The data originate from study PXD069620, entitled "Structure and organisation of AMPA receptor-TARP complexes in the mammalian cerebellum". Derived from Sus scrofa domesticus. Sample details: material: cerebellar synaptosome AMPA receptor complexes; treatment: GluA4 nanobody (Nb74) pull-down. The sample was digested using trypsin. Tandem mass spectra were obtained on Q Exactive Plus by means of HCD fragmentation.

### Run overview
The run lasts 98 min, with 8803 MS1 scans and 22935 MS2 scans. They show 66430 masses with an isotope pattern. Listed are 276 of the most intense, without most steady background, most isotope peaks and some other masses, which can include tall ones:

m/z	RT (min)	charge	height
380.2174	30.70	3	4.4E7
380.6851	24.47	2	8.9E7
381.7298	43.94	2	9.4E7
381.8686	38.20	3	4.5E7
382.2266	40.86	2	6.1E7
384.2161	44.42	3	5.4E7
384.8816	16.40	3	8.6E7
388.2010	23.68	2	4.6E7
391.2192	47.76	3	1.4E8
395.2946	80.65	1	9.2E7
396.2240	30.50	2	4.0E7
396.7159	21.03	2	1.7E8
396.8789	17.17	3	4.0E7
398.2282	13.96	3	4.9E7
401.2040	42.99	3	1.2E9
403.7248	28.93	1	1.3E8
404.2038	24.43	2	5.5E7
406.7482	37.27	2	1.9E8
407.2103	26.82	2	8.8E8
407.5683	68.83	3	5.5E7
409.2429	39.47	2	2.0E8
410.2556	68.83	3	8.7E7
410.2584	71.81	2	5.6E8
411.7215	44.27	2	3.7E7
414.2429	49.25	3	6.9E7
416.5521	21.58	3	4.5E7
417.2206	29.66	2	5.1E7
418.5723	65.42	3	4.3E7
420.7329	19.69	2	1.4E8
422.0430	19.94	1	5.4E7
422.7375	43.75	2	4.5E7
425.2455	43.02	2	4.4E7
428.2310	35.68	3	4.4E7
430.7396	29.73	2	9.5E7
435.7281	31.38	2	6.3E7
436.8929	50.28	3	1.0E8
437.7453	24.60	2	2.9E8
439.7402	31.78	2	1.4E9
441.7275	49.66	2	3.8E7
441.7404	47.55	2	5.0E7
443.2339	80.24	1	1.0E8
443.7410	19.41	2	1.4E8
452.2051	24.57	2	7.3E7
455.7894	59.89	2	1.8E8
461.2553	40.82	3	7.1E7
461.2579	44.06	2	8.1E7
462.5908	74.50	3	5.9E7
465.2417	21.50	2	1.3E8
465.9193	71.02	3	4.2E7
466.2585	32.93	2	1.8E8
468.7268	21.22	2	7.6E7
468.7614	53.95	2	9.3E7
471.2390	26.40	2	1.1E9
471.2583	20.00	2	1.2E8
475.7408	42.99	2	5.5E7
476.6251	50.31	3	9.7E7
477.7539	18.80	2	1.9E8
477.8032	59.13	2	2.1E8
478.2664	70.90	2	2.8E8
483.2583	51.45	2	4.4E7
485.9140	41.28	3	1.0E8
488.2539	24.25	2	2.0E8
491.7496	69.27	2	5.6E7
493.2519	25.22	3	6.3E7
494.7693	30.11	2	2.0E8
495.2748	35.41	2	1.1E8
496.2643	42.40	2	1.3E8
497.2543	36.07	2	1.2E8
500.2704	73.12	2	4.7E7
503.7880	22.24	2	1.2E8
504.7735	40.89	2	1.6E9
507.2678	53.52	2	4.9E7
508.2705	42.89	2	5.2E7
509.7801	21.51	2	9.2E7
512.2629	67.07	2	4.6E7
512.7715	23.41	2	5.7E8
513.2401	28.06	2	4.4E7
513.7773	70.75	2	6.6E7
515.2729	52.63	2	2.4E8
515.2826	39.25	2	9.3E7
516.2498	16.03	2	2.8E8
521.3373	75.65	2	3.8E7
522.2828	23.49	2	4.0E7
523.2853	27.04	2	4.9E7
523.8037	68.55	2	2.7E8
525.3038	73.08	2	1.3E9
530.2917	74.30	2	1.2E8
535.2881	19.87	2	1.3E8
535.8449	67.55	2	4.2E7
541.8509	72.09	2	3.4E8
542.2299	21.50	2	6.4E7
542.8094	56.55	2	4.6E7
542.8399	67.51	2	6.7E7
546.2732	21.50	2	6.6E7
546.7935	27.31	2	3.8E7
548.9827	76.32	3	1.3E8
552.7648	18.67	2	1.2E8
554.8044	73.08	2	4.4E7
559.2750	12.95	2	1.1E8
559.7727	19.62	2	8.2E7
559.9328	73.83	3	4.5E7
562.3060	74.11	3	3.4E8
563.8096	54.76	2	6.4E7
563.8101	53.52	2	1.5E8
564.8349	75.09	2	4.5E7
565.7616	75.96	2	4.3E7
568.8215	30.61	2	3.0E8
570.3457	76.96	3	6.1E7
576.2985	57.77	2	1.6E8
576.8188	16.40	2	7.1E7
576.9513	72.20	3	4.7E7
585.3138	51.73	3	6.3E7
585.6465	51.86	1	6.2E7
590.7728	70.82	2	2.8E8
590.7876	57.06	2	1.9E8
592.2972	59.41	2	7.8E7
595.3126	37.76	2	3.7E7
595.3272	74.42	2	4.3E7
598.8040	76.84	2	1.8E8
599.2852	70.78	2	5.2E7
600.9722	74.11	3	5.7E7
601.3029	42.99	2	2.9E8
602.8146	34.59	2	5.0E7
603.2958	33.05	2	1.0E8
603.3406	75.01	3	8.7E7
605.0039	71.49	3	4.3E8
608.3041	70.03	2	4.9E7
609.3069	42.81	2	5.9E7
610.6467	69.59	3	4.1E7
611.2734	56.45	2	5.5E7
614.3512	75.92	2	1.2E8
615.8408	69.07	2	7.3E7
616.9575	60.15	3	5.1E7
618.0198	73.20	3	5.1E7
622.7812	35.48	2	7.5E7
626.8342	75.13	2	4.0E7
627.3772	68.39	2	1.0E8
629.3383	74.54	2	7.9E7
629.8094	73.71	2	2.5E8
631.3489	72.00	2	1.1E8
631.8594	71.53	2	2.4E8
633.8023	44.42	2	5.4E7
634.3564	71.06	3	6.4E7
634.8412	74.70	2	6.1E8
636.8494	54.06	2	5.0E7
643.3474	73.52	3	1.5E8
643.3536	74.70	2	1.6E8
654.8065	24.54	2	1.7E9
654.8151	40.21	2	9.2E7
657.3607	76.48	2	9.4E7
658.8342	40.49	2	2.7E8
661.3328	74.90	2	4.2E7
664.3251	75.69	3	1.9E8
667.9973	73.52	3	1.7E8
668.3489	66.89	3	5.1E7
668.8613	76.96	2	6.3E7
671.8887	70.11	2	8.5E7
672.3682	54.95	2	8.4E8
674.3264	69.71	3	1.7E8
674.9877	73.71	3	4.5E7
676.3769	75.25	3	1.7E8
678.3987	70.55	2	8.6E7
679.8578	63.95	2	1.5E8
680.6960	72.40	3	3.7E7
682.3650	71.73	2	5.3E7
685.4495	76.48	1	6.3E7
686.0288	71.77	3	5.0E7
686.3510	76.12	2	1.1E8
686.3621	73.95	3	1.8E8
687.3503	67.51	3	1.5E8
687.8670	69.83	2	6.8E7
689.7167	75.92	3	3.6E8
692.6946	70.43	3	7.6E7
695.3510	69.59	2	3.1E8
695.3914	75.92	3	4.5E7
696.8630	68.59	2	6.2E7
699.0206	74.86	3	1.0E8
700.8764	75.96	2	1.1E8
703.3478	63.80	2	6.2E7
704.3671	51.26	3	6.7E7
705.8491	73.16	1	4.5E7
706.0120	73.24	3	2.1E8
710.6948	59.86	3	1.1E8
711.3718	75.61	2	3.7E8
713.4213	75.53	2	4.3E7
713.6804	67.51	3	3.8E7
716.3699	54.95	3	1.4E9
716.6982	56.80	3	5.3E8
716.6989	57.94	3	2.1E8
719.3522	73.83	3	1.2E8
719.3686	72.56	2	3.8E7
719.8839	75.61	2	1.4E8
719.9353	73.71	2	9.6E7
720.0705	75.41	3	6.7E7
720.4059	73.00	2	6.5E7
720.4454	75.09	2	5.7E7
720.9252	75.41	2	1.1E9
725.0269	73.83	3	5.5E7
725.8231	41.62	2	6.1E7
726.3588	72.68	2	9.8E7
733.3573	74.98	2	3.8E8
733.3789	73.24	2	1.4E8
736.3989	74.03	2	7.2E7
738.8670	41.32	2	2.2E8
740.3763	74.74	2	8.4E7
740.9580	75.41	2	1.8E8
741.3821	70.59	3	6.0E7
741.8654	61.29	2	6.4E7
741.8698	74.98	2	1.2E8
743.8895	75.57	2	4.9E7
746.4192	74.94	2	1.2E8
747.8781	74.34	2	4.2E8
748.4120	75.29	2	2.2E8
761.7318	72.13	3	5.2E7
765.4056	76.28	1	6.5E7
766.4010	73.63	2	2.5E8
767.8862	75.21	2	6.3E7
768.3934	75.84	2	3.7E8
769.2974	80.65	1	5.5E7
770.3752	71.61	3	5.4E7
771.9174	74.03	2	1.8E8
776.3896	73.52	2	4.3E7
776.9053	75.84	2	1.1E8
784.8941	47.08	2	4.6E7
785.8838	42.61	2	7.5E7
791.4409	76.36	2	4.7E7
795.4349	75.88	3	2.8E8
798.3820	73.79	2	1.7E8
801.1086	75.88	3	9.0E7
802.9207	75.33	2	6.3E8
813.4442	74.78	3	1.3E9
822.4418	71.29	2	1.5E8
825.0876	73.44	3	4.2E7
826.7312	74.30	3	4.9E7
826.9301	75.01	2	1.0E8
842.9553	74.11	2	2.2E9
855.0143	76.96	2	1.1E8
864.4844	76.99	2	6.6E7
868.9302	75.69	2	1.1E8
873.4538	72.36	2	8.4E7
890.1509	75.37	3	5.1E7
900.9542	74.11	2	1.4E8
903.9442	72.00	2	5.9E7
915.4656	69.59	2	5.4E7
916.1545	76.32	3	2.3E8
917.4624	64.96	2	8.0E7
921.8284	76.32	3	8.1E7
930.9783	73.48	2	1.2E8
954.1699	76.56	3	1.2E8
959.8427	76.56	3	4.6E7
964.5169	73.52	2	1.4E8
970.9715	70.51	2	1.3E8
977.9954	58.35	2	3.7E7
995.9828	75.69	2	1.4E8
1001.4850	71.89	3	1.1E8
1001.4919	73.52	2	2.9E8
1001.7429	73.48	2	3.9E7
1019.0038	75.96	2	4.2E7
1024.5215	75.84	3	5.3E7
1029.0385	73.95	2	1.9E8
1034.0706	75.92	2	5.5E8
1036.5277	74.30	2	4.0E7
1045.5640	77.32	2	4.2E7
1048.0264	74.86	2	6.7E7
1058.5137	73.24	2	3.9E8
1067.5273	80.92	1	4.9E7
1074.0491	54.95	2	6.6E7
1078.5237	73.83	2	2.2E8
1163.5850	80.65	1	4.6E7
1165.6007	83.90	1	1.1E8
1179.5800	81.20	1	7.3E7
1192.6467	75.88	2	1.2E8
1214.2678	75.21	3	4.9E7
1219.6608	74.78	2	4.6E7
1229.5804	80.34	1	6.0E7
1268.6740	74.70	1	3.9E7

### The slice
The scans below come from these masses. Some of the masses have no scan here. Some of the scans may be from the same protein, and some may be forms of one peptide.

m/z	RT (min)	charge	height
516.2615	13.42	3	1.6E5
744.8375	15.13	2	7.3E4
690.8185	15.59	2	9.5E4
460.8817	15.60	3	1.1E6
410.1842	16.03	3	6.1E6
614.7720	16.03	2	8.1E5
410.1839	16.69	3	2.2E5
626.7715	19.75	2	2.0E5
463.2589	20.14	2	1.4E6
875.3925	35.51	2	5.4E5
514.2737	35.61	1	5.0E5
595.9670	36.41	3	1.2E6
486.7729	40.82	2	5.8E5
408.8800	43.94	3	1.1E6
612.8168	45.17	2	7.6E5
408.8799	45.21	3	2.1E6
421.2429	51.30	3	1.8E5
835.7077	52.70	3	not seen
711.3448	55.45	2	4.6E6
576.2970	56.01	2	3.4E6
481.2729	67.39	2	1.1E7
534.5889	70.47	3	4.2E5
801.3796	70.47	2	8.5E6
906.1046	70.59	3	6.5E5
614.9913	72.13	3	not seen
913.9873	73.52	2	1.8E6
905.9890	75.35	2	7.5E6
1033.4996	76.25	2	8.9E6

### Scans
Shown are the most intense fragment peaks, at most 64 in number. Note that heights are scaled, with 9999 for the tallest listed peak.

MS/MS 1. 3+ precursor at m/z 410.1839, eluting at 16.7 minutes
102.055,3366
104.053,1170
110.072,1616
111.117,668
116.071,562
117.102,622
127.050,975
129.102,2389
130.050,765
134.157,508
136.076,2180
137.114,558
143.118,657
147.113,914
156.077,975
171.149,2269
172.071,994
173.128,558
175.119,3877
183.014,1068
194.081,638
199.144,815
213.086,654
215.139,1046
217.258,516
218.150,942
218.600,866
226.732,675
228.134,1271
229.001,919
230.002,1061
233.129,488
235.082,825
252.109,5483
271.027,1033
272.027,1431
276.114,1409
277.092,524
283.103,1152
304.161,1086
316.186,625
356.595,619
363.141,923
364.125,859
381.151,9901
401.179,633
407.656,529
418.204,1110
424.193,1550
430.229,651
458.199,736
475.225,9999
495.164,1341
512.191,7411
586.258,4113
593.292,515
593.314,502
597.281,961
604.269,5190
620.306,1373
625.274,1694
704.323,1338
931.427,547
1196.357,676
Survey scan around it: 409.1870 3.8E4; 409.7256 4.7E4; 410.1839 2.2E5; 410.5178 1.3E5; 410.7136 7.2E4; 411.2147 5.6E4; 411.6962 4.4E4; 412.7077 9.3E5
Peak identities: y4 = 475.225 | b3 = 381.151 | b4 = 512.191 | b2 = 252.109 | y5 = 604.269 | y5-H2O = 586.258 | y1 = 175.119 | Imm-E = 102.055 | b5 = 625.274 | Imm-H = 110.072 | b4-NH3 = 495.164 | Imm-M = 104.053 | y3 = 418.204 | y2 = 304.161 | int(GN) = 172.071 | a5 = 597.281 | b3-H2O = 363.141 | b3-NH3 = 364.125 | b2-NH3 = 235.082 | y4-NH3 = 458.199 | y3-NH3 = 401.179
Best candidate: NHEMLEGNER
ID confidence: very high
Source protein: Glutamate receptor (GRIA2, A0A4X1U552)

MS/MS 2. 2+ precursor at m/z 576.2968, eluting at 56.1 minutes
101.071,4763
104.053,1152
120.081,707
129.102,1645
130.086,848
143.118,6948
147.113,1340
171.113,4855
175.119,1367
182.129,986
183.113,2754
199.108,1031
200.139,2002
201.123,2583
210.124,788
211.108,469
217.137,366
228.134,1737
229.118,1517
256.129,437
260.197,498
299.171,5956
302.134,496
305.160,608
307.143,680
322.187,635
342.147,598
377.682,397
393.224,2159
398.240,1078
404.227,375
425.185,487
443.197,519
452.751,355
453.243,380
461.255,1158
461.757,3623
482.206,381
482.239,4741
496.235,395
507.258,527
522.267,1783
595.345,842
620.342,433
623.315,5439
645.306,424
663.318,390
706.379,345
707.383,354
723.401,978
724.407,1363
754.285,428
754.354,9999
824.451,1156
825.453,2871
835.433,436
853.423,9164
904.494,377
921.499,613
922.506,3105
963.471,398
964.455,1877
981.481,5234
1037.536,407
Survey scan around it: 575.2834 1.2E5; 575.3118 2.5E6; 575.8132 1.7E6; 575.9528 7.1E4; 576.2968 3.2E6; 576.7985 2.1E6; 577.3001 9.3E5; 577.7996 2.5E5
Peak identities: y6 = 754.354 | y7 = 853.423 | a2 = 143.118 | b3 = 299.171 | y5 = 623.315 | y8 = 981.481 | b2 = 171.113 | Imm-Q = 101.071 | y8-H2O++ = 482.239 | y3 = 393.224 | int(VQ-CO) = 200.139 | y8-NH3 = 964.455 | y4 = 522.267 | int(VQ) = 228.134 | y1 = 175.119 | Imm-M = 104.053 | b4 = 398.240 | Imm-F = 120.081 | y2 = 322.187 | y2-NH3 = 305.160 | int(TEA) = 302.134 | y8-H2O = 963.471 | y6++ = 377.682
Best candidate: AVQVMTEAFR
ID confidence: very high
Source protein: Glutamate receptor (GRIA2, A0A4X1U552)

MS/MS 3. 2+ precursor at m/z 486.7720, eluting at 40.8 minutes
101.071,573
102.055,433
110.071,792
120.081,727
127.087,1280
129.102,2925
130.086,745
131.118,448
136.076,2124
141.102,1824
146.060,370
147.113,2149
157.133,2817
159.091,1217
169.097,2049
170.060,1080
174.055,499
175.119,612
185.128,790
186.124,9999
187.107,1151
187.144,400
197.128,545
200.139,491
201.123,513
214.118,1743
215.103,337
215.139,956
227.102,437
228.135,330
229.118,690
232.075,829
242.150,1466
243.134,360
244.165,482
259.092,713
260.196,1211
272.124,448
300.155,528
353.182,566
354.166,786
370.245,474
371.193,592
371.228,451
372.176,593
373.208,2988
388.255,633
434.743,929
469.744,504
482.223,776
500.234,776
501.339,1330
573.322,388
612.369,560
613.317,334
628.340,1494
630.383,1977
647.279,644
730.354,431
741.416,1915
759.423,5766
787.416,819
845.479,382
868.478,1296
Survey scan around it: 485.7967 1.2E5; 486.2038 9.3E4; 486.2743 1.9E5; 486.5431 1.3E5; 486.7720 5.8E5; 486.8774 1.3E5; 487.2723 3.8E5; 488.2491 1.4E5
Peak identities: a2 = 186.124 | y6 = 759.423 | y1-H2O = 129.102 | y1 = 147.113 | y5 = 630.383 | y6-H2O = 741.416 | b2 = 214.118 | y4 = 501.339 | y2 = 260.196 | int(EEL-H2O) = 354.166 | int(EELQ) = 500.234 | y1-NH3 = 130.086 | y3 = 388.255 | int(EEL) = 372.176 | int(ELQ) = 371.193 | Imm-Q = 101.071 | int(ELQ-H2O) = 353.182 | y5-H2O = 612.369 | y3-H2O = 370.245 | y3-NH3 = 371.228 | Imm-E = 102.055
Best candidate: NVEELQLK
ID confidence: very high
Source protein: CAP-Gly domain containing linker protein 1 (CLIP1, F1REW5)

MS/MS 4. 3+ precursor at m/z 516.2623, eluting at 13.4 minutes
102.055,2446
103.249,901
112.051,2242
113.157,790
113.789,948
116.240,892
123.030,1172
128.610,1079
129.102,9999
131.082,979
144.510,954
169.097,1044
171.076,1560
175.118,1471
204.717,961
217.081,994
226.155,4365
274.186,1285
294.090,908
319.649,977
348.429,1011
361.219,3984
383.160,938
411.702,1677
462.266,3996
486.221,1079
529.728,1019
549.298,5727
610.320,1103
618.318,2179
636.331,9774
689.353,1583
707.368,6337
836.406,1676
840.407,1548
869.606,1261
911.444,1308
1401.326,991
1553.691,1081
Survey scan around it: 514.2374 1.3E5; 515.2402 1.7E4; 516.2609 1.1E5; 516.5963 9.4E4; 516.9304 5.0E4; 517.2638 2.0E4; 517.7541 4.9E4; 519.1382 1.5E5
Peak identities: y6 = 636.331 | y7 = 707.368 | y5 = 549.298 | b2 = 226.155 | y4 = 462.266 | y3 = 361.219 | Imm-E = 102.055 | y6-H2O = 618.318 | b8-H2O++ = 411.702 | y8 = 836.406 | y7-H2O = 689.353 | b8 = 840.407 | y1 = 175.118 | b9 = 911.444 | y2 = 274.186 | int(PATSE) = 486.221 | int(PA) = 169.097 | int(SE) = 217.081
Best candidate: PKPATSEEASSTSVR
ID confidence: very high
Source protein: MICOS complex subunit MIC60 (A0A481C5P1)

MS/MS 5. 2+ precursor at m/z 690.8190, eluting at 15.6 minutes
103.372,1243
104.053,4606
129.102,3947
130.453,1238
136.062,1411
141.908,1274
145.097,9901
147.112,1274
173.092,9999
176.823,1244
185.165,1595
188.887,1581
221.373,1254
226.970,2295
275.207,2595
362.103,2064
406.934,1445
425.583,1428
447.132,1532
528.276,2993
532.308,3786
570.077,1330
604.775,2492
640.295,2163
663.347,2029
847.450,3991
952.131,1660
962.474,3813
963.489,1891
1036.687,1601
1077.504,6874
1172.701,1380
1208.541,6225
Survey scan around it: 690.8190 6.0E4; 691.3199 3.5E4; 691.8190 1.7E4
Peak identities: b2 = 173.092 | a2 = 145.097 | y10 = 1077.504 | y11 = 1208.541 | Imm-M = 104.053 | y8 = 847.450 | y1-H2O = 129.102 | y9 = 962.474 | y5 = 532.308 | y2 = 275.207 | y11++ = 604.775 | y12++ = 640.295 | int(MDD) = 362.103 | int(DDSE) = 447.132 | y1 = 147.112
Best candidate: TAMDDSEVAGEKK
ID confidence: very high
Source protein: MICOS complex subunit MIC60 (A0A481C5P1)

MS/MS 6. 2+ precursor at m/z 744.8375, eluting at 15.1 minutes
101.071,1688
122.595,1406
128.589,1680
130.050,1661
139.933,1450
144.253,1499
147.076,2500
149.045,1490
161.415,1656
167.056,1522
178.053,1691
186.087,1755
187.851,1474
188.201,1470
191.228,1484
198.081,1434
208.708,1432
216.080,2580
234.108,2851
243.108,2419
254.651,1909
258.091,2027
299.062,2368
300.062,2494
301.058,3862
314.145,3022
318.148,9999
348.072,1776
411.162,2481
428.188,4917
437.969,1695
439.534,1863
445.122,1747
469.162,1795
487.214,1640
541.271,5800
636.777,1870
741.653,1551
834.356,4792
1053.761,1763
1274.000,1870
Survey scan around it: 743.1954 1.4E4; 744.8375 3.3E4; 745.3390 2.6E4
Peak identities: b5 = 541.271 | b4 = 428.188 | y8 = 834.356 | b3 = 314.145 | y2 = 234.108 | y1 = 147.076 | b4-NH3 = 411.162 | b2 = 186.087 | Imm-Q = 101.071 | y1-NH3 = 130.050 | int(PSSSQ) = 487.214
Best candidate: NAQNINPSSSQNSQ
ID confidence: very high
Source protein: Glutamate receptor (GRIA2, A0A4X1U552)

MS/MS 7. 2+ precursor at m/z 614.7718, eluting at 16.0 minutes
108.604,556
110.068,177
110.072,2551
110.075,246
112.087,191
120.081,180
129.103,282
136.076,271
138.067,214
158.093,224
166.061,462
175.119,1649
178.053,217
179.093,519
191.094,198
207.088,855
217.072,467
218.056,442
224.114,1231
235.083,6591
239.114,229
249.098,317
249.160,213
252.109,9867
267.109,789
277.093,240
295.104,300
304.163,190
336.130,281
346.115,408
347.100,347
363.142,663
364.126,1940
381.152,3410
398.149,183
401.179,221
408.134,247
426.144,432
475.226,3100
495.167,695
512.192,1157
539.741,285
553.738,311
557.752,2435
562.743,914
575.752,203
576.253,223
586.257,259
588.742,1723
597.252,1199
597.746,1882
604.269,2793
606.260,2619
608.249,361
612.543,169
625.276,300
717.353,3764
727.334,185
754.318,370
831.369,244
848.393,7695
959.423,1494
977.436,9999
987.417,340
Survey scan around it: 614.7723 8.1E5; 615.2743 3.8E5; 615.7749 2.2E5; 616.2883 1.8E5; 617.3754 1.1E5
Same neutral mass as scan 1, at another charge. Shared peaks include scan 1's b2, b3, b4, b5, y1, y2, y4 and y5.
Peak identities: y8 = 977.436 | b2 = 252.109 | y7 = 848.393 | b2-NH3 = 235.083 | y6 = 717.353 | b3 = 381.152 | y4 = 475.226 | y5 = 604.269 | precursor-NH3++ = 606.260 | Imm-H = 110.072 | y9++ = 557.752 | b3-NH3 = 364.126 | y1 = 175.119 | y8-H2O = 959.423 | a2 = 224.114 | b4 = 512.192 | int(HE) = 267.109 | b4-NH3 = 495.167 | b3-H2O = 363.142 | b6 = 754.318 | b5-NH3 = 608.249 | int(HE-H2O) = 249.098 | b5 = 625.276 | y5-H2O = 586.257 | y7-NH3 = 831.369 | int(HE-CO) = 239.114 | y1-NH3 = 158.093 | y3-NH3 = 401.179 | Imm-R-NH3 = 112.087 | y2 = 304.163 | int(HEM) = 398.149
Best candidate: NHEMLEGNER
ID confidence: very high
Source protein: Glutamate receptor (GRIA2, A0A4X1U552)

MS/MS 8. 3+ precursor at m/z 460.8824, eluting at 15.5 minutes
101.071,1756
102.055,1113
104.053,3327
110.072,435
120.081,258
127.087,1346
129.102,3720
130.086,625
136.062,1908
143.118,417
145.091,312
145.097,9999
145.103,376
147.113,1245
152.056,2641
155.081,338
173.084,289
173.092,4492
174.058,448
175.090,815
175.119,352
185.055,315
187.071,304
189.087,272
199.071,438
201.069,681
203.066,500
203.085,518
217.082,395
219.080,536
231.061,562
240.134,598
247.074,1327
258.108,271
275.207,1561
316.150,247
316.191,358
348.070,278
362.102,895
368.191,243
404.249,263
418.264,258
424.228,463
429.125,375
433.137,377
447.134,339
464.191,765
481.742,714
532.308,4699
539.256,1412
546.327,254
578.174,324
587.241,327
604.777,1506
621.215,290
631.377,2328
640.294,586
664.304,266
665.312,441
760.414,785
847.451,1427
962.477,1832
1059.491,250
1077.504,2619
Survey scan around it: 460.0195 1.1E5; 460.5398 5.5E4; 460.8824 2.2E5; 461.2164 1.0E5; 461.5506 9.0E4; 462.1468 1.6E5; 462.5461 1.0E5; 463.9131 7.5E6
Same neutral mass as scan 5, at another charge and at about the same time. Recurring here: scan 5's y1, y2, y5, y8, y9, y10, y11++ and y12++.
Peak identities: a2 = 145.097 | y5 = 532.308 | b2 = 173.092 | y1-H2O = 129.102 | Imm-M = 104.053 | y10 = 1077.504 | y6 = 631.377 | y9 = 962.477 | y2 = 275.207 | y11++ = 604.777 | y8 = 847.451 | y10++ = 539.256 | int(MD) = 247.074 | y1 = 147.113 | Imm-E = 102.055 | int(MDD) = 362.102 | int(AM-CO) = 175.090 | y7 = 760.414 | y9++ = 481.742 | y1-NH3 = 130.086 | y12++ = 640.294 | int(DD) = 231.061 | int(MD-CO) = 219.080 | int(AM) = 203.085 | int(DS) = 203.066 | y8++ = 424.228 | int(SE-H2O) = 199.071 | int(SE) = 217.082 | int(AMDD) = 433.137 | y6++ = 316.191 | int(DDSE) = 447.134 | b2-H2O = 155.081 | int(DS-H2O) = 185.055 | int(GE) = 187.071 | b6 = 621.215 | int(SE-CO) = 189.087 | int(AGE) = 258.108 | y3 = 404.249 | y10-H2O = 1059.491 | int(SEV) = 316.150
Best candidate: TAMDDSEVAGEKK
ID confidence: very high
Source protein: MICOS complex subunit MIC60 (A0A481C5P1)

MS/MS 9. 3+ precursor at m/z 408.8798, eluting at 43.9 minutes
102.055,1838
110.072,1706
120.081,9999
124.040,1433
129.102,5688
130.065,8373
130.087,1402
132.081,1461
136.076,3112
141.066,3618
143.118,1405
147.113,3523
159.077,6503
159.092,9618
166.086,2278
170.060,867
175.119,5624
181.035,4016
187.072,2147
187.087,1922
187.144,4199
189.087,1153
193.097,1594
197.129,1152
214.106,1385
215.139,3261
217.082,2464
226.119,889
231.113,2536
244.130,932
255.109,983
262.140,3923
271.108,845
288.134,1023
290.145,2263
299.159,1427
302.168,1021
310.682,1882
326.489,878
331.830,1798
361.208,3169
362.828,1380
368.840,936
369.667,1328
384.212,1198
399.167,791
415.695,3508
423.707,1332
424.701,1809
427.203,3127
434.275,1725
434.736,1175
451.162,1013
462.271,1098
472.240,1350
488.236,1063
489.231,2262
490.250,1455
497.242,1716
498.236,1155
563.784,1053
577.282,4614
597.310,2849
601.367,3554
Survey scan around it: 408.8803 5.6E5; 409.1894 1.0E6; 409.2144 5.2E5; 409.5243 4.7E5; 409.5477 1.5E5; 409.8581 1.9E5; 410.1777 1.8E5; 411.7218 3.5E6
Peak identities: Imm-W = 159.092 | y1-H2O = 129.102 | y5 = 577.282 | y2 = 262.140 | y1 = 147.113 | y3 = 361.208 | Imm-Y = 136.076 | Imm-E = 102.055 | a4 = 434.275 | y4 = 490.250 | y1-NH3 = 130.087 | y4-H2O = 472.240 | b7-H2O++ = 423.707 | b4 = 462.271 | y2-H2O = 244.130
Best candidate: KIGYWSEVDK
ID confidence: very high
Source protein: Glutamate receptor (GRIA2, A0A4X1U552)

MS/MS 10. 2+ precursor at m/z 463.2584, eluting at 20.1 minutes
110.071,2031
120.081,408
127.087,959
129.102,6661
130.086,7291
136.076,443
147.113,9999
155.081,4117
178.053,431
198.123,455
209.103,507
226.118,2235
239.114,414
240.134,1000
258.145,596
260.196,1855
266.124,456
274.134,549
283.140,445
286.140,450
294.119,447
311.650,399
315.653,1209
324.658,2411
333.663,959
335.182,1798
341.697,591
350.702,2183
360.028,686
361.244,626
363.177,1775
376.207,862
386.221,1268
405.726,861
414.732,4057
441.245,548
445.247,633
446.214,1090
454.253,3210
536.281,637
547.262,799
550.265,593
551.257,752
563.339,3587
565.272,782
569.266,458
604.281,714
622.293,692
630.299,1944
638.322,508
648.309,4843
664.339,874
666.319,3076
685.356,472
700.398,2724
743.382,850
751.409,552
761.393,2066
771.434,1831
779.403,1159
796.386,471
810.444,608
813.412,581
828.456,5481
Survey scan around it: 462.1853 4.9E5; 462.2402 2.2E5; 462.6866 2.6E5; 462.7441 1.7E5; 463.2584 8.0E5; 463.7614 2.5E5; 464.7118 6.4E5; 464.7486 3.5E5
Peak identities: y1 = 147.113 | y1-NH3 = 130.086 | y1-H2O = 129.102 | y8 = 828.456 | b7-H2O = 648.309 | b2 = 155.081 | y8++ = 414.732 | y5 = 563.339 | precursor-H2O++ = 454.253 | b7 = 666.319 | y6 = 700.398 | b7-H2O++ = 324.658 | b3 = 226.118 | y6++ = 350.702 | b8-H2O = 761.393 | Imm-H = 110.071 | y2 = 260.196 | y7 = 771.434 | a4 = 335.182 | b4 = 363.177 | y7++ = 386.221 | b8 = 779.403 | b5-H2O = 446.214 | a2 = 127.087 | b7++ = 333.663 | y8-H2O++ = 405.726 | b6-H2O = 547.262 | b6 = 565.272 | y3 = 361.244 | y8-H2O = 810.444 | y6-H2O++ = 341.697 | a8 = 751.409 | b6-H2O++ = 274.134 | a7 = 638.322 | int(AH) = 209.103 | int(GAH) = 266.124 | a3 = 198.123 | b6++ = 283.140 | int(HT) = 239.114
Best candidate: PGAHTTTIK
ID confidence: very high
Source protein: Glutamate receptor (GRIA2, A0A4X1U552)

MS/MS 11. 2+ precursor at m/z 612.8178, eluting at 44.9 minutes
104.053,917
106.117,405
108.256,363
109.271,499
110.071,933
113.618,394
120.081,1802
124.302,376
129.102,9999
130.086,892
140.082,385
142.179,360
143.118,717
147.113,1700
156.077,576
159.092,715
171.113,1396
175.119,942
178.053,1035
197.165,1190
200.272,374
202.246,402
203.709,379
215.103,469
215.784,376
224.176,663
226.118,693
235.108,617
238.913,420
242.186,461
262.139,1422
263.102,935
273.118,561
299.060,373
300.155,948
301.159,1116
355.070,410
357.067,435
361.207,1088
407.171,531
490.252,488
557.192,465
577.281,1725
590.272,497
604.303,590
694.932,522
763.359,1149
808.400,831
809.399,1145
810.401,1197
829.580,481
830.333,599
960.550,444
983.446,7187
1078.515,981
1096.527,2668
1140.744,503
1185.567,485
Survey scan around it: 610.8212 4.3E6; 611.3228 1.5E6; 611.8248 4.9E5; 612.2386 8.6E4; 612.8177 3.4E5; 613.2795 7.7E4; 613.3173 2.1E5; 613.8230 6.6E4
Same neutral mass as scan 9, at another charge. Shared peaks include that scan's y1, y2, y3, y4 and y5.
Peak identities: y1-H2O = 129.102 | y8 = 983.446 | y9 = 1096.527 | y5 = 577.281 | y1 = 147.113 | y2 = 262.139 | y6 = 763.359 | y3 = 361.207 | b9 = 1078.515 | y1-NH3 = 130.086 | Imm-W = 159.092 | b2-H2O = 224.176 | precursor-NH3++ = 604.303 | int(GYW) = 407.171 | y4 = 490.252 | b2 = 242.186
Best candidate: KIGYWSEVDK
ID confidence: very high
Source protein: Glutamate receptor (GRIA2, A0A4X1U552)

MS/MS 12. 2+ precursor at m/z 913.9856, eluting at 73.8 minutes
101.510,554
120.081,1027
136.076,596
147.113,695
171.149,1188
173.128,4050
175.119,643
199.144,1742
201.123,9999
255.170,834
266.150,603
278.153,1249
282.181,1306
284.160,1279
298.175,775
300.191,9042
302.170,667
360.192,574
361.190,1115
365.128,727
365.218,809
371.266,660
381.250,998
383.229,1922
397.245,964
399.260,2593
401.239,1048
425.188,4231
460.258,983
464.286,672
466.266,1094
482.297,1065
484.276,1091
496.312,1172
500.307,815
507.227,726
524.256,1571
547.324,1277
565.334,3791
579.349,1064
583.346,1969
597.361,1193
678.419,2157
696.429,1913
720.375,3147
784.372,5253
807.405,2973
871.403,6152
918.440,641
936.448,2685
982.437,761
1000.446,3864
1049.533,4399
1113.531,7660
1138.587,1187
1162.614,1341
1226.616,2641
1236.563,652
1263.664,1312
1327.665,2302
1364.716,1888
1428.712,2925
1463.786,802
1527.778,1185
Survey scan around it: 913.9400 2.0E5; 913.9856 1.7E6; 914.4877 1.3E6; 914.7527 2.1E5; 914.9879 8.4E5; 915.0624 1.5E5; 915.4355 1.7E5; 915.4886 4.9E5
Peak identities: b2 = 201.123 | b3 = 300.191 | y9 = 1113.531 | y7 = 871.403 | y6 = 784.372 | y9-CH4SO = 1049.533 | y3 = 425.188 | a2 = 173.128 | y8 = 1000.446 | y6-CH4SO = 720.375 | y7-CH4SO = 807.405 | y12 = 1428.712 | y8-CH4SO = 936.448 | y10 = 1226.616 | b4 = 399.260 | y11 = 1327.665 | b6-H2O = 583.346 | b7-H2O = 696.429 | y12-CH4SO = 1364.716 | int(VV) = 199.144 | y4 = 524.256 | y10-CH4SO = 1162.614 | y11-CH4SO = 1263.664 | b3-H2O = 282.181 | int(VTT-H2O) = 284.160 | y2 = 278.153 | int(VV-CO) = 171.149 | y13 = 1527.778 | y3-CH4SO = 361.190 | b5-H2O = 482.297 | int(VVTT) = 401.239 | b4-H2O = 381.250 | y4-CH4SO = 460.258 | b5 = 500.307 | y13-CH4SO = 1463.786 | y8-H2O = 982.437 | y4-NH3 = 507.227 | y1 = 147.113 | int(VTT) = 302.170 | a4 = 371.266 | Imm-Y = 136.076 | int(PYV) = 360.192
Best candidate: TVVVTTILESPYVM[Oxidation]MK
ID confidence: high
Other candidates: TVVVTTILESPYVMM[Oxidation]K - very low
The site of the modification is ambiguous.
Source protein: Glutamate receptor (GRIA2, A0A4X1U552)

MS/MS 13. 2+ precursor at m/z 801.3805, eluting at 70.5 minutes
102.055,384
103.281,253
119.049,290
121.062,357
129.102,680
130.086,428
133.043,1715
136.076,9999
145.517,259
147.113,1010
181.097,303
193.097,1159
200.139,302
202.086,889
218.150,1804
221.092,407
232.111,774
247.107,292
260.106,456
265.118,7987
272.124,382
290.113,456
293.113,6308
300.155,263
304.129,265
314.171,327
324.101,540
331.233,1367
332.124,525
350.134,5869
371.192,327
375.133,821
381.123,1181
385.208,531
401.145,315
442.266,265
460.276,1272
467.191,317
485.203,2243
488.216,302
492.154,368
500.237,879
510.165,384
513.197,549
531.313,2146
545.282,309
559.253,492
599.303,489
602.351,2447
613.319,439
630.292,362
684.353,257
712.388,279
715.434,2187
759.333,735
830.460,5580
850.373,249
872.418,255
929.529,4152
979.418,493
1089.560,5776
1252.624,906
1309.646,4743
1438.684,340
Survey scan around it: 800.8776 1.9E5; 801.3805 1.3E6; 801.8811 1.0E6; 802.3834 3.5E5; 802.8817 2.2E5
Peak identities: Imm-Y = 136.076 | a2 = 265.118 | b2 = 293.113 | b3 = 350.134 | y10 = 1089.560 | y8 = 830.460 | y12 = 1309.646 | y9 = 929.529 | y6 = 602.351 | a4 = 485.203 | y7 = 715.434 | y5 = 531.313 | y2 = 218.150 | Imm-C(cam) = 133.043 | y3 = 331.233 | y4 = 460.276 | int(GYC[Carbamidomethyl]) = 381.123 | int(GY-CO) = 193.097 | y1 = 147.113 | y11 = 1252.624 | int(C[Carbamidomethyl]VD) = 375.133 | int(C[Carbamidomethyl]V-CO) = 232.111 | y1-H2O = 129.102 | b4 = 513.197 | int(YC[Carbamidomethyl]) = 324.101 | int(LAAE) = 385.208 | b3-H2O = 332.124 | int(C[Carbamidomethyl]V) = 260.106 | y1-NH3 = 130.086 | int(GY) = 221.092 | Imm-E = 102.055 | int(EGYC[Carbamidomethyl]) = 510.165 | int(AAE) = 272.124 | y13 = 1438.684 | int(DLAA) = 371.192 | int(AEI) = 314.171 | y10++ = 545.282 | y2-H2O = 200.139 | int(C[Carbamidomethyl]VDL) = 488.216 | y4-H2O = 442.266 | int(DLA) = 300.155
Best candidate: YEGYC[Carbamidomethyl]VDLAAEIAK
ID confidence: very high
Source protein: Glutamate receptor (GRIA2, A0A4X1U552)

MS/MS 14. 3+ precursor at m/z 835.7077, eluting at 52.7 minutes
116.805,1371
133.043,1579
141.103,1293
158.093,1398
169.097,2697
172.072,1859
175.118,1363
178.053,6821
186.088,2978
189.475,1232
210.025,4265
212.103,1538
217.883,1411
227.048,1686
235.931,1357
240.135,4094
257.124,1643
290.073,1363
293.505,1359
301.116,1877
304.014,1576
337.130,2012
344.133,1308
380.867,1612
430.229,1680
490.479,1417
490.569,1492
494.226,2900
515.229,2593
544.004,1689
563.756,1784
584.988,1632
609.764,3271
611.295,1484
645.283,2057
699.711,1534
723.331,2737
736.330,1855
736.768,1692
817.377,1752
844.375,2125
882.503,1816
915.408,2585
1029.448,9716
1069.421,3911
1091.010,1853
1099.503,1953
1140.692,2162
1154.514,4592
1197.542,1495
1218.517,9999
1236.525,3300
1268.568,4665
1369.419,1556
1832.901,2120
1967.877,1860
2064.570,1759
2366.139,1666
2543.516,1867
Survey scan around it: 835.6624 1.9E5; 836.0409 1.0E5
Peak identities: no assignments
Best candidate: no confident match

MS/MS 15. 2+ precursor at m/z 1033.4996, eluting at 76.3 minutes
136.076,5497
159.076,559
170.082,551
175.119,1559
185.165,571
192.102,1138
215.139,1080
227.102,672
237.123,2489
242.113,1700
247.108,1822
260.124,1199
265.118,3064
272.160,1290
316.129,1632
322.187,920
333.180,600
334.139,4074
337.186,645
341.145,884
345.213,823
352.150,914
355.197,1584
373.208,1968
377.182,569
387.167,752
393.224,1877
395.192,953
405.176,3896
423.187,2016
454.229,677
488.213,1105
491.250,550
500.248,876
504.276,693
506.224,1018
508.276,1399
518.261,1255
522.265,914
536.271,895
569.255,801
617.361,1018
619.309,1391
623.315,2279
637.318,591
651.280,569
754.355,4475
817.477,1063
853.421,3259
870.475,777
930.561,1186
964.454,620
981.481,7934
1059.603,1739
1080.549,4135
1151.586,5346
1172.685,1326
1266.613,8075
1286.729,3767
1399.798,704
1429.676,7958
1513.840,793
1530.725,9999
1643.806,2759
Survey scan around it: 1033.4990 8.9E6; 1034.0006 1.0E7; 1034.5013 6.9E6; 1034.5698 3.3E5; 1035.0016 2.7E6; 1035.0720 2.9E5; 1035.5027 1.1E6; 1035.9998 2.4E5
Against scan 2, the neutral mass is about 914.41 Da heavier. Shared peaks include scan 2's y1, y2, y3, y4, y5, y6, y7 and y8.
Peak identities: y13 = 1530.725 | y11 = 1266.613 | y12 = 1429.676 | y8 = 981.481 | Imm-Y = 136.076 | y10 = 1151.586 | y6 = 754.355 | y9 = 1080.549 | b3-H2O = 334.139 | b4-H2O = 405.176 | y7 = 853.421 | b2 = 265.118 | y14 = 1643.806 | a2 = 237.123 | y5 = 623.315 | b4 = 423.187 | int(TSAL) = 373.208 | y3 = 393.224 | b2-H2O = 247.108 | int(TSA-H2O) = 242.113 | y1 = 175.119 | a5 = 508.276 | b6-H2O = 619.309 | int(SAL) = 272.160 | b5-H2O = 518.261 | int(TSA) = 260.124 | int(LT) = 215.139 | a4 = 395.192 | y2 = 322.187 | b3 = 352.150 | y4 = 522.265 | b5 = 536.271 | y8-NH3 = 964.454 | b6 = 637.318 | int(SA) = 159.076
Best candidate: YTSALTYDAVQVMTEAFR
ID confidence: very high
Source protein: Glutamate receptor (GRIA2, A0A4X1U552)

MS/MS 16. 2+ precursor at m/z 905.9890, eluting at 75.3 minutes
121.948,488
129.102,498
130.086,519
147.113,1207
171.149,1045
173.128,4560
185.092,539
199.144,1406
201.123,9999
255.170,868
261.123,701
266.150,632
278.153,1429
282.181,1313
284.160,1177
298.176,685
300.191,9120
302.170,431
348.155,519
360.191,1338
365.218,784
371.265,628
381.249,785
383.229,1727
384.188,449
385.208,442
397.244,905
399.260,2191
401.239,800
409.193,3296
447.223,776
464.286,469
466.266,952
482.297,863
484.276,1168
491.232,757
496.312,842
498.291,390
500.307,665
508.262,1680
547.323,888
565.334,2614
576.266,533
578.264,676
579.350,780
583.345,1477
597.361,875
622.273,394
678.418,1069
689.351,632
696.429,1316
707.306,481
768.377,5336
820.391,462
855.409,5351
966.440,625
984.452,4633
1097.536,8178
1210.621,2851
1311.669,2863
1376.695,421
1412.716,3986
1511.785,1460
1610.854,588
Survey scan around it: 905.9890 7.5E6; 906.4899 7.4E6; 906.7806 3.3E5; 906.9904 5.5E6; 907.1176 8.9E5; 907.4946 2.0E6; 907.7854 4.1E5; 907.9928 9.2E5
Compared with scan 12, this peptide measures about 15.99 Da lighter. The peaks in common include scan 12's b2, b3, b4, b5, y1 and y2. Shifted by that mass: that scan's y3 to 409.193, y4 to 508.262, y6 to 768.377, y7 to 855.409, y8 to 984.452.
Peak identities: b2 = 201.123 | b3 = 300.191 | y9 = 1097.536 | y7 = 855.409 | y6 = 768.377 | y8 = 984.452 | a2 = 173.128 | y12 = 1412.716 | y3 = 409.193 | y11 = 1311.669 | y10 = 1210.621 | b4 = 399.260 | y4 = 508.262 | b6-H2O = 583.345 | y13 = 1511.785 | y2 = 278.153 | int(VV) = 199.144 | int(PYV) = 360.191 | b7-H2O = 696.429 | b3-H2O = 282.181 | y1 = 147.113 | int(VTT-H2O) = 284.160 | int(VV-CO) = 171.149 | b5-H2O = 482.297 | int(VVTT) = 401.239 | b4-H2O = 381.249 | int(SPYV) = 447.223 | y4-NH3 = 491.232 | y2-NH3 = 261.123 | b5 = 500.307 | a4 = 371.265 | y8-H2O = 966.440 | y14 = 1610.854 | int(SP) = 185.092 | y1-NH3 = 130.086 | int(SPY) = 348.155 | y1-H2O = 129.102 | int(VTT) = 302.170 | int(PYVMM) = 622.273
Best candidate: TVVVTTILESPYVMMK
ID confidence: very high
Source protein: Glutamate receptor (GRIA2, A0A4X1U552)

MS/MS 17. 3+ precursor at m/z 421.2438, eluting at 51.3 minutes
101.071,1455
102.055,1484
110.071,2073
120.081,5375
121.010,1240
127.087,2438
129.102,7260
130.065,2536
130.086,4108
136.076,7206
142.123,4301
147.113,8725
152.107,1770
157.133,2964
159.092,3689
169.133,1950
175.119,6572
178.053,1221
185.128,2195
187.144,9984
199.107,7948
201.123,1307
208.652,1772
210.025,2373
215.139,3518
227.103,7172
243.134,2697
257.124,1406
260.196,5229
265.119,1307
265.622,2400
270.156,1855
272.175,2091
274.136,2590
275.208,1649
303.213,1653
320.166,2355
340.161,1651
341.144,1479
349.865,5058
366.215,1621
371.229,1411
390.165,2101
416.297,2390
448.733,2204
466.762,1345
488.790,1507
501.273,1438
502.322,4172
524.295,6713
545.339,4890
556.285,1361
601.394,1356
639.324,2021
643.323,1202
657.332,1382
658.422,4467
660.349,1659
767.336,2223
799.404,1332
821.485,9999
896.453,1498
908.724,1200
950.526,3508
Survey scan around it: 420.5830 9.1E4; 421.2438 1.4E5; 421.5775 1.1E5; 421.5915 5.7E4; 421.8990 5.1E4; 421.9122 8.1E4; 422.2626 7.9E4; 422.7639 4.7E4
Peak identities: y6 = 821.485 | a2 = 187.144 | Imm-Y = 136.076 | y8++ = 524.295 | y1 = 175.119 | y8+++ = 349.865 | y4 = 545.339 | y5 = 658.422 | b2 = 215.139 | y7 = 950.526 | y3 = 416.297 | int(PEY) = 390.165 | y3++ = 208.652 | y2 = 303.213 | Imm-E = 102.055 | int(ELK) = 371.229 | y7-H2O++ = 466.762
Best candidate: LTPEYLELKR
ID confidence: very high
Source protein: a variant or close relative of Erlin (ERLIN2, A0A5G2QQ72)

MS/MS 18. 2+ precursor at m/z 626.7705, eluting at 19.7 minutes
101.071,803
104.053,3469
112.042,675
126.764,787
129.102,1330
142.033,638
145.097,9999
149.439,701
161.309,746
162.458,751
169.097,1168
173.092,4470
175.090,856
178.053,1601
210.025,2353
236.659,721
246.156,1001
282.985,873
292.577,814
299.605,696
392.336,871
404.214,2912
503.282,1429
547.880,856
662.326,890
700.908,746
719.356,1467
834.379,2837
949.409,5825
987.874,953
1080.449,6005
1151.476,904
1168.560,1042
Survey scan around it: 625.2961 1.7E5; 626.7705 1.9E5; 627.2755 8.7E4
Relative to scan 5, the neutral mass is about 128.10 Da lighter. Shared peaks include scan 5's b2. Moved by the same mass: that scan's y5 to 404.214 (y4 here), y8 to 719.356 (y7 here), y9 to 834.379 (y8 here), y10 to 949.409 (y9 here), y11 to 1080.449 (y10 here).
Peak identities: a2 = 145.097 | y10 = 1080.449 | y9 = 949.409 | b2 = 173.092 | Imm-M = 104.053 | y4 = 404.214 | y8 = 834.379 | y7 = 719.356 | y5 = 503.282 | y1-H2O = 129.102 | y11 = 1151.476
Best candidate: TAMDDSEVAGEK
ID confidence: very high
Source protein: MICOS complex subunit MIC60 (A0A481C5P1)

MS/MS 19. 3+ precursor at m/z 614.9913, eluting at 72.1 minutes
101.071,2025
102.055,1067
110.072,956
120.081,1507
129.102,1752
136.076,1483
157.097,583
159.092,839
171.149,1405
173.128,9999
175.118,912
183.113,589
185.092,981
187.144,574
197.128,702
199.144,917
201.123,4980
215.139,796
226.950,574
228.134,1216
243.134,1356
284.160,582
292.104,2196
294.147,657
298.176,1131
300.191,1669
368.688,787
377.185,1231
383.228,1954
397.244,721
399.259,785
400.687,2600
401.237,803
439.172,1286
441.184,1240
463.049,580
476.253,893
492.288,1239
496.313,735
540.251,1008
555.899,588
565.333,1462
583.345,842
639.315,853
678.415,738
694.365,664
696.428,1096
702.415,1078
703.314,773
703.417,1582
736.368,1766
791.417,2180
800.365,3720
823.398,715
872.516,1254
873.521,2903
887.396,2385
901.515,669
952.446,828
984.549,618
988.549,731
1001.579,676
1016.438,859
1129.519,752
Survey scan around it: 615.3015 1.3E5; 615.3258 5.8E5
Against scan 12, this peptide measures about 16.00 Da heavier. The peaks in common include that scan's b2, b3 and b4. Moved by the same mass: that scan's y2 to 294.147, y3 to 441.184, y4 to 540.251, y6 to 800.365, y7 to 887.396.
Peak identities: a2 = 173.128 | b2 = 201.123 | y6 = 800.365 | y6++ = 400.687 | y7 = 887.396 | y6-CH4SO = 736.368 | y1-H2O = 129.102 | b3 = 300.191 | Imm-Y = 136.076 | int(VV-CO) = 171.149 | int(LE) = 243.134 | y3 = 441.184 | y3-CH4SO = 377.185 | b7-H2O = 696.428 | Imm-E = 102.055 | y4 = 540.251 | int(SP) = 185.092 | int(VV) = 199.144 | y4-CH4SO = 476.253 | y8 = 1016.438 | y5-CH4SO = 639.315 | b6-H2O = 583.345 | y8-CH4SO = 952.446 | int(VVTT) = 401.237 | int(TI) = 215.139 | y6-CH4SO++ = 368.688 | b4 = 399.259 | y5 = 703.314 | y9 = 1129.519 | y7-CH4SO = 823.398 | int(TI-H2O) = 197.128 | y2 = 294.147 | b2-H2O = 183.113 | int(SP-CO) = 157.097 | int(TI-CO) = 187.144
Best candidate: TVVVTTILESPYVM[Oxidation]M[Oxidation]K
ID confidence: very high
Source protein: Glutamate receptor (GRIA2, A0A4X1U552)

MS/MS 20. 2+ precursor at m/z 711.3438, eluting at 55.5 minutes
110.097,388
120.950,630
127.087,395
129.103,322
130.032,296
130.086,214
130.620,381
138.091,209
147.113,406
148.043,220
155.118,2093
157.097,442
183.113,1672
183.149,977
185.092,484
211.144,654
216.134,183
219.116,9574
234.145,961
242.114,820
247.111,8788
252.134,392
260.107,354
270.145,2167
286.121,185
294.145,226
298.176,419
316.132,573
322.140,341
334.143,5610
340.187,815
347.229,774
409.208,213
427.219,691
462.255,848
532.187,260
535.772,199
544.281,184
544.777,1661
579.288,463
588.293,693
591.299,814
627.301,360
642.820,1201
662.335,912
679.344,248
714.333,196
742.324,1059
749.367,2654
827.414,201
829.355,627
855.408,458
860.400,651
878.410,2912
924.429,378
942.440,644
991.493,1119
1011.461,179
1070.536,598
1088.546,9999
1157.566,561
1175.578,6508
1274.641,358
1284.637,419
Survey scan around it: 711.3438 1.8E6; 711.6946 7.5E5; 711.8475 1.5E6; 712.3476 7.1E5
Peak identities: y10 = 1088.546 | a2 = 219.116 | b2 = 247.111 | y11 = 1175.578 | b3 = 334.143 | y8 = 878.410 | y7 = 749.367 | b3-CH4SO = 270.145 | b2-CH4SO = 183.113 | y10++ = 544.777 | y9 = 991.493 | int(PI-CO) = 183.149 | y2 = 234.145 | y6 = 662.335 | y4 = 462.255 | int(PIE) = 340.187 | y5 = 591.299 | y3 = 347.229 | y11++ = 588.293 | int(SPIE) = 427.219 | int(PI) = 211.144 | y8-H2O = 860.400 | y10-H2O = 1070.536 | b3-H2O = 316.132 | y11-H2O = 1157.566 | int(SP) = 185.092 | y11-H2O++ = 579.288 | int(SP-CO) = 157.097 | int(SPI) = 298.176 | y1 = 147.113 | int(PIESAE) = 627.301 | y12 = 1274.641 | y1-H2O = 129.103 | precursor-CH4SO++ = 679.344 | y1-NH3 = 130.086 | y10-H2O++ = 535.772 | b5 = 544.281 | y2-H2O = 216.134 | b10-CH4SO = 1011.461
Best candidate: M[Oxidation]VSPIESAEDLSK
ID confidence: very high
Source protein: Glutamate receptor (GRIA2, A0A4X1U552)

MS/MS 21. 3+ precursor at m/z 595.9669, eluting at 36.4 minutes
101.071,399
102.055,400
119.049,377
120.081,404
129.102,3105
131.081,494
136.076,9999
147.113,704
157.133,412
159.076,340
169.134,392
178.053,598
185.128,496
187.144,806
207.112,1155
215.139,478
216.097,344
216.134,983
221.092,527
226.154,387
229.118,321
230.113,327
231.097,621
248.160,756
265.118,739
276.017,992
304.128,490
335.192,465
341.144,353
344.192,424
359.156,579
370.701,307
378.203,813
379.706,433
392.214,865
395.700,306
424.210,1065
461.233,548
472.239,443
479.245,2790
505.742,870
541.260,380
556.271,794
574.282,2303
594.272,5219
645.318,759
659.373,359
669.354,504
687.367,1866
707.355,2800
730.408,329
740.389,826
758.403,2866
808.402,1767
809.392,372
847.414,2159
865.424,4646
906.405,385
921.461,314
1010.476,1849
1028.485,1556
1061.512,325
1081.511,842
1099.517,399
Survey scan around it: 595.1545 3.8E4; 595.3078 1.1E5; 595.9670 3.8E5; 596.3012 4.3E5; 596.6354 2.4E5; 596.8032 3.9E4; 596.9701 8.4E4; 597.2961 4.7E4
Peak identities: Imm-Y = 136.076 | y6 = 594.272 | y9 = 865.424 | y1-H2O = 129.102 | b7 = 758.403 | y7 = 707.355 | y5 = 479.245 | b5 = 574.282 | y9-H2O = 847.414 | b6 = 687.367 | y10-H2O = 1010.476 | y8 = 808.402 | y10 = 1028.485 | y9-H2O++ = 424.210 | b2 = 216.134 | y10-H2O++ = 505.742 | y4 = 392.214 | y11-H2O = 1081.511 | b7-H2O = 740.389 | int(TL-CO) = 187.144 | b5-H2O = 556.271 | b12-H2O++ = 645.318 | y2 = 248.160 | y1 = 147.113 | int(TE) = 231.097 | int(QTE) = 359.156 | b8++ = 461.233 | int(YG) = 221.092 | b6-H2O = 669.354 | int(IA) = 185.128 | int(GT-CO) = 131.081 | int(TL) = 215.139 | y3 = 335.192 | int(QTEI) = 472.239 | b7++ = 379.706 | b3 = 344.192 | int(IA-CO) = 157.133 | Imm-E = 102.055 | Imm-Q = 101.071 | y11 = 1099.517 | y11-H2O++ = 541.260 | a6 = 659.373 | int(QTE-H2O) = 341.144 | int(GT) = 159.076 | a7 = 730.408 | int(QT) = 230.113 | int(LD) = 229.118 | b8 = 921.461 | b7-H2O++ = 370.701 | y8-H2O++ = 395.700
Best candidate: SKQTEIAYGTLDSGSTK
ID confidence: very high
Source protein: Glutamate receptor (GRIA2, A0A4X1U552)

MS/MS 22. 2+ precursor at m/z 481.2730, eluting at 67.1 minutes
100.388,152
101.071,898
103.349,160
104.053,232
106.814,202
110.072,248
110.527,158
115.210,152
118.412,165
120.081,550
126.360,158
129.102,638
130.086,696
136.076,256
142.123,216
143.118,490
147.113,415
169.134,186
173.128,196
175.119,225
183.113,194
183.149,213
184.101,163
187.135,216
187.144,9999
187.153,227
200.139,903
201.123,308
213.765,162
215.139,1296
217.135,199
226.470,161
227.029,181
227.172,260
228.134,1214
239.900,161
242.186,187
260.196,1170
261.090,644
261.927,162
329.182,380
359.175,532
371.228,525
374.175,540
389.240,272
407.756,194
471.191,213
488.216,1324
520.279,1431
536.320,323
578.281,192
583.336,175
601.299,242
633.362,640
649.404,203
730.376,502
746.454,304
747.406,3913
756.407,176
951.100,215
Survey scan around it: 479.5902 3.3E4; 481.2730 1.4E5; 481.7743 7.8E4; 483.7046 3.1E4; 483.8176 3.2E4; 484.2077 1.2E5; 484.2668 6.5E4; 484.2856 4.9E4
Peak identities: a2 = 187.144 | y6 = 747.406 | y4 = 520.279 | int(NIME) = 488.216 | b2 = 215.139 | int(IN) = 228.134 | y2 = 260.196 | int(IN-CO) = 200.139 | y1-NH3 = 130.086 | int(ME) = 261.090 | y5 = 633.362 | y1-H2O = 129.102 | int(IME) = 374.175 | int(NIM) = 359.175 | y3-H2O = 371.228 | y6-NH3 = 730.376 | y1 = 147.113 | b3 = 329.182 | y3 = 389.240 | Imm-M = 104.053 | y2-H2O = 242.186
Best candidate: TINIMELK
ID confidence: very high
Source protein: Glutamate receptor (GRIA2, A0A4X1U552)

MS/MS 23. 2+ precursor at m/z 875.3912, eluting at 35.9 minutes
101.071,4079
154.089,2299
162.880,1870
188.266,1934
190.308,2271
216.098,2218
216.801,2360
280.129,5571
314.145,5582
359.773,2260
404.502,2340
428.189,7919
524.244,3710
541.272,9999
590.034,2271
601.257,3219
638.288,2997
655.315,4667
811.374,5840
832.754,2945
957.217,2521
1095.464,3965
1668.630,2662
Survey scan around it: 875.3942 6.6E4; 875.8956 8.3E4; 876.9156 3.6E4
Against scan 6, the neutral mass is about 261.11 Da heavier. Shared peaks include that scan's b3, b4 and b5. Shifted by that mass: that scan's y8 to 1095.464 (y10 here).
Peak identities: b5 = 541.272 | b4 = 428.189 | b3 = 314.145 | y2 = 280.129 | b6 = 655.315 | Imm-Q = 101.071 | y10 = 1095.464 | b5-NH3 = 524.244 | int(PSSSQN) = 601.257 | b6-NH3 = 638.288 | int(SQ) = 216.098
Best candidate: NAQNINPSSSQNSQNF
ID confidence: high
Source protein: Glutamate receptor (GRIA2, A0A4X1U552)

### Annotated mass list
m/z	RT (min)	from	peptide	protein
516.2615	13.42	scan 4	PKPATSEEASSTSVR	MICOS complex subunit MIC60 (A0A481C5P1)
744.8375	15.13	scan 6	NAQNINPSSSQNSQ	GRIA2
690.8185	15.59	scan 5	TAMDDSEVAGEKK	MICOS complex subunit MIC60 (A0A481C5P1)
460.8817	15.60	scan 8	TAMDDSEVAGEKK	MICOS complex subunit MIC60 (A0A481C5P1)
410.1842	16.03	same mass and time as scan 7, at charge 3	NHEMLEGNER	GRIA2
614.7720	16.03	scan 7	NHEMLEGNER	GRIA2
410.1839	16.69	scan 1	NHEMLEGNER	GRIA2
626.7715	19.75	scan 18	TAMDDSEVAGEK	MICOS complex subunit MIC60 (A0A481C5P1)
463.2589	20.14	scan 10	PGAHTTTIK	GRIA2
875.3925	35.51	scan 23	NAQNINPSSSQNSQNF	GRIA2
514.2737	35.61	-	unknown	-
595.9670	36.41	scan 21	SKQTEIAYGTLDSGSTK	GRIA2
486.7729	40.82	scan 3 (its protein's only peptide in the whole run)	NVEELQLK	CLIP1 (rests on one peptide)
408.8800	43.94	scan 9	KIGYWSEVDK	GRIA2
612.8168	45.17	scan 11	KIGYWSEVDK	GRIA2
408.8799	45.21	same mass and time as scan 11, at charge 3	KIGYWSEVDK	GRIA2
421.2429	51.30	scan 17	LTPEYLELKR	a variant or close relative of ERLIN2
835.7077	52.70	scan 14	unknown	-
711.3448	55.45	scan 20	M[Oxidation]VSPIESAEDLSK	GRIA2
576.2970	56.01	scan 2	AVQVMTEAFR	GRIA2
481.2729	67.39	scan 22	TINIMELK	GRIA2
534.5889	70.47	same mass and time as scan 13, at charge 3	YEGYC[Carbamidomethyl]VDLAAEIAK	GRIA2
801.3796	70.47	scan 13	YEGYC[Carbamidomethyl]VDLAAEIAK	GRIA2
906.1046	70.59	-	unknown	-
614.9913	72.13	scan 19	TVVVTTILESPYVM[Oxidation]M[Oxidation]K	GRIA2
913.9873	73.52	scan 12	TVVVTTILESPYVM[Oxidation]MK (site uncertain)	GRIA2
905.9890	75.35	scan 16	TVVVTTILESPYVMMK	GRIA2
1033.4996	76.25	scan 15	YTSALTYDAVQVMTEAFR	GRIA2

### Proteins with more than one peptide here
- Scans 1, 2, 6, 7, 9, 10, 11, 12, 13, 15, 16, 19, 20, 21, 22 and 23: 12 peptides of Glutamate receptor (GRIA2, A0A4X1U552). These scans cover residues 286-312, 372-379, 385-394, 415-430, 432-455, 650-677 and 851-866 of its 883 residues.
- Scans 4, 5, 8 and 18: 3 peptides of MICOS complex subunit MIC60 (A0A481C5P1). These scans cover residues 181-195 and 258-270 of its 758 residues.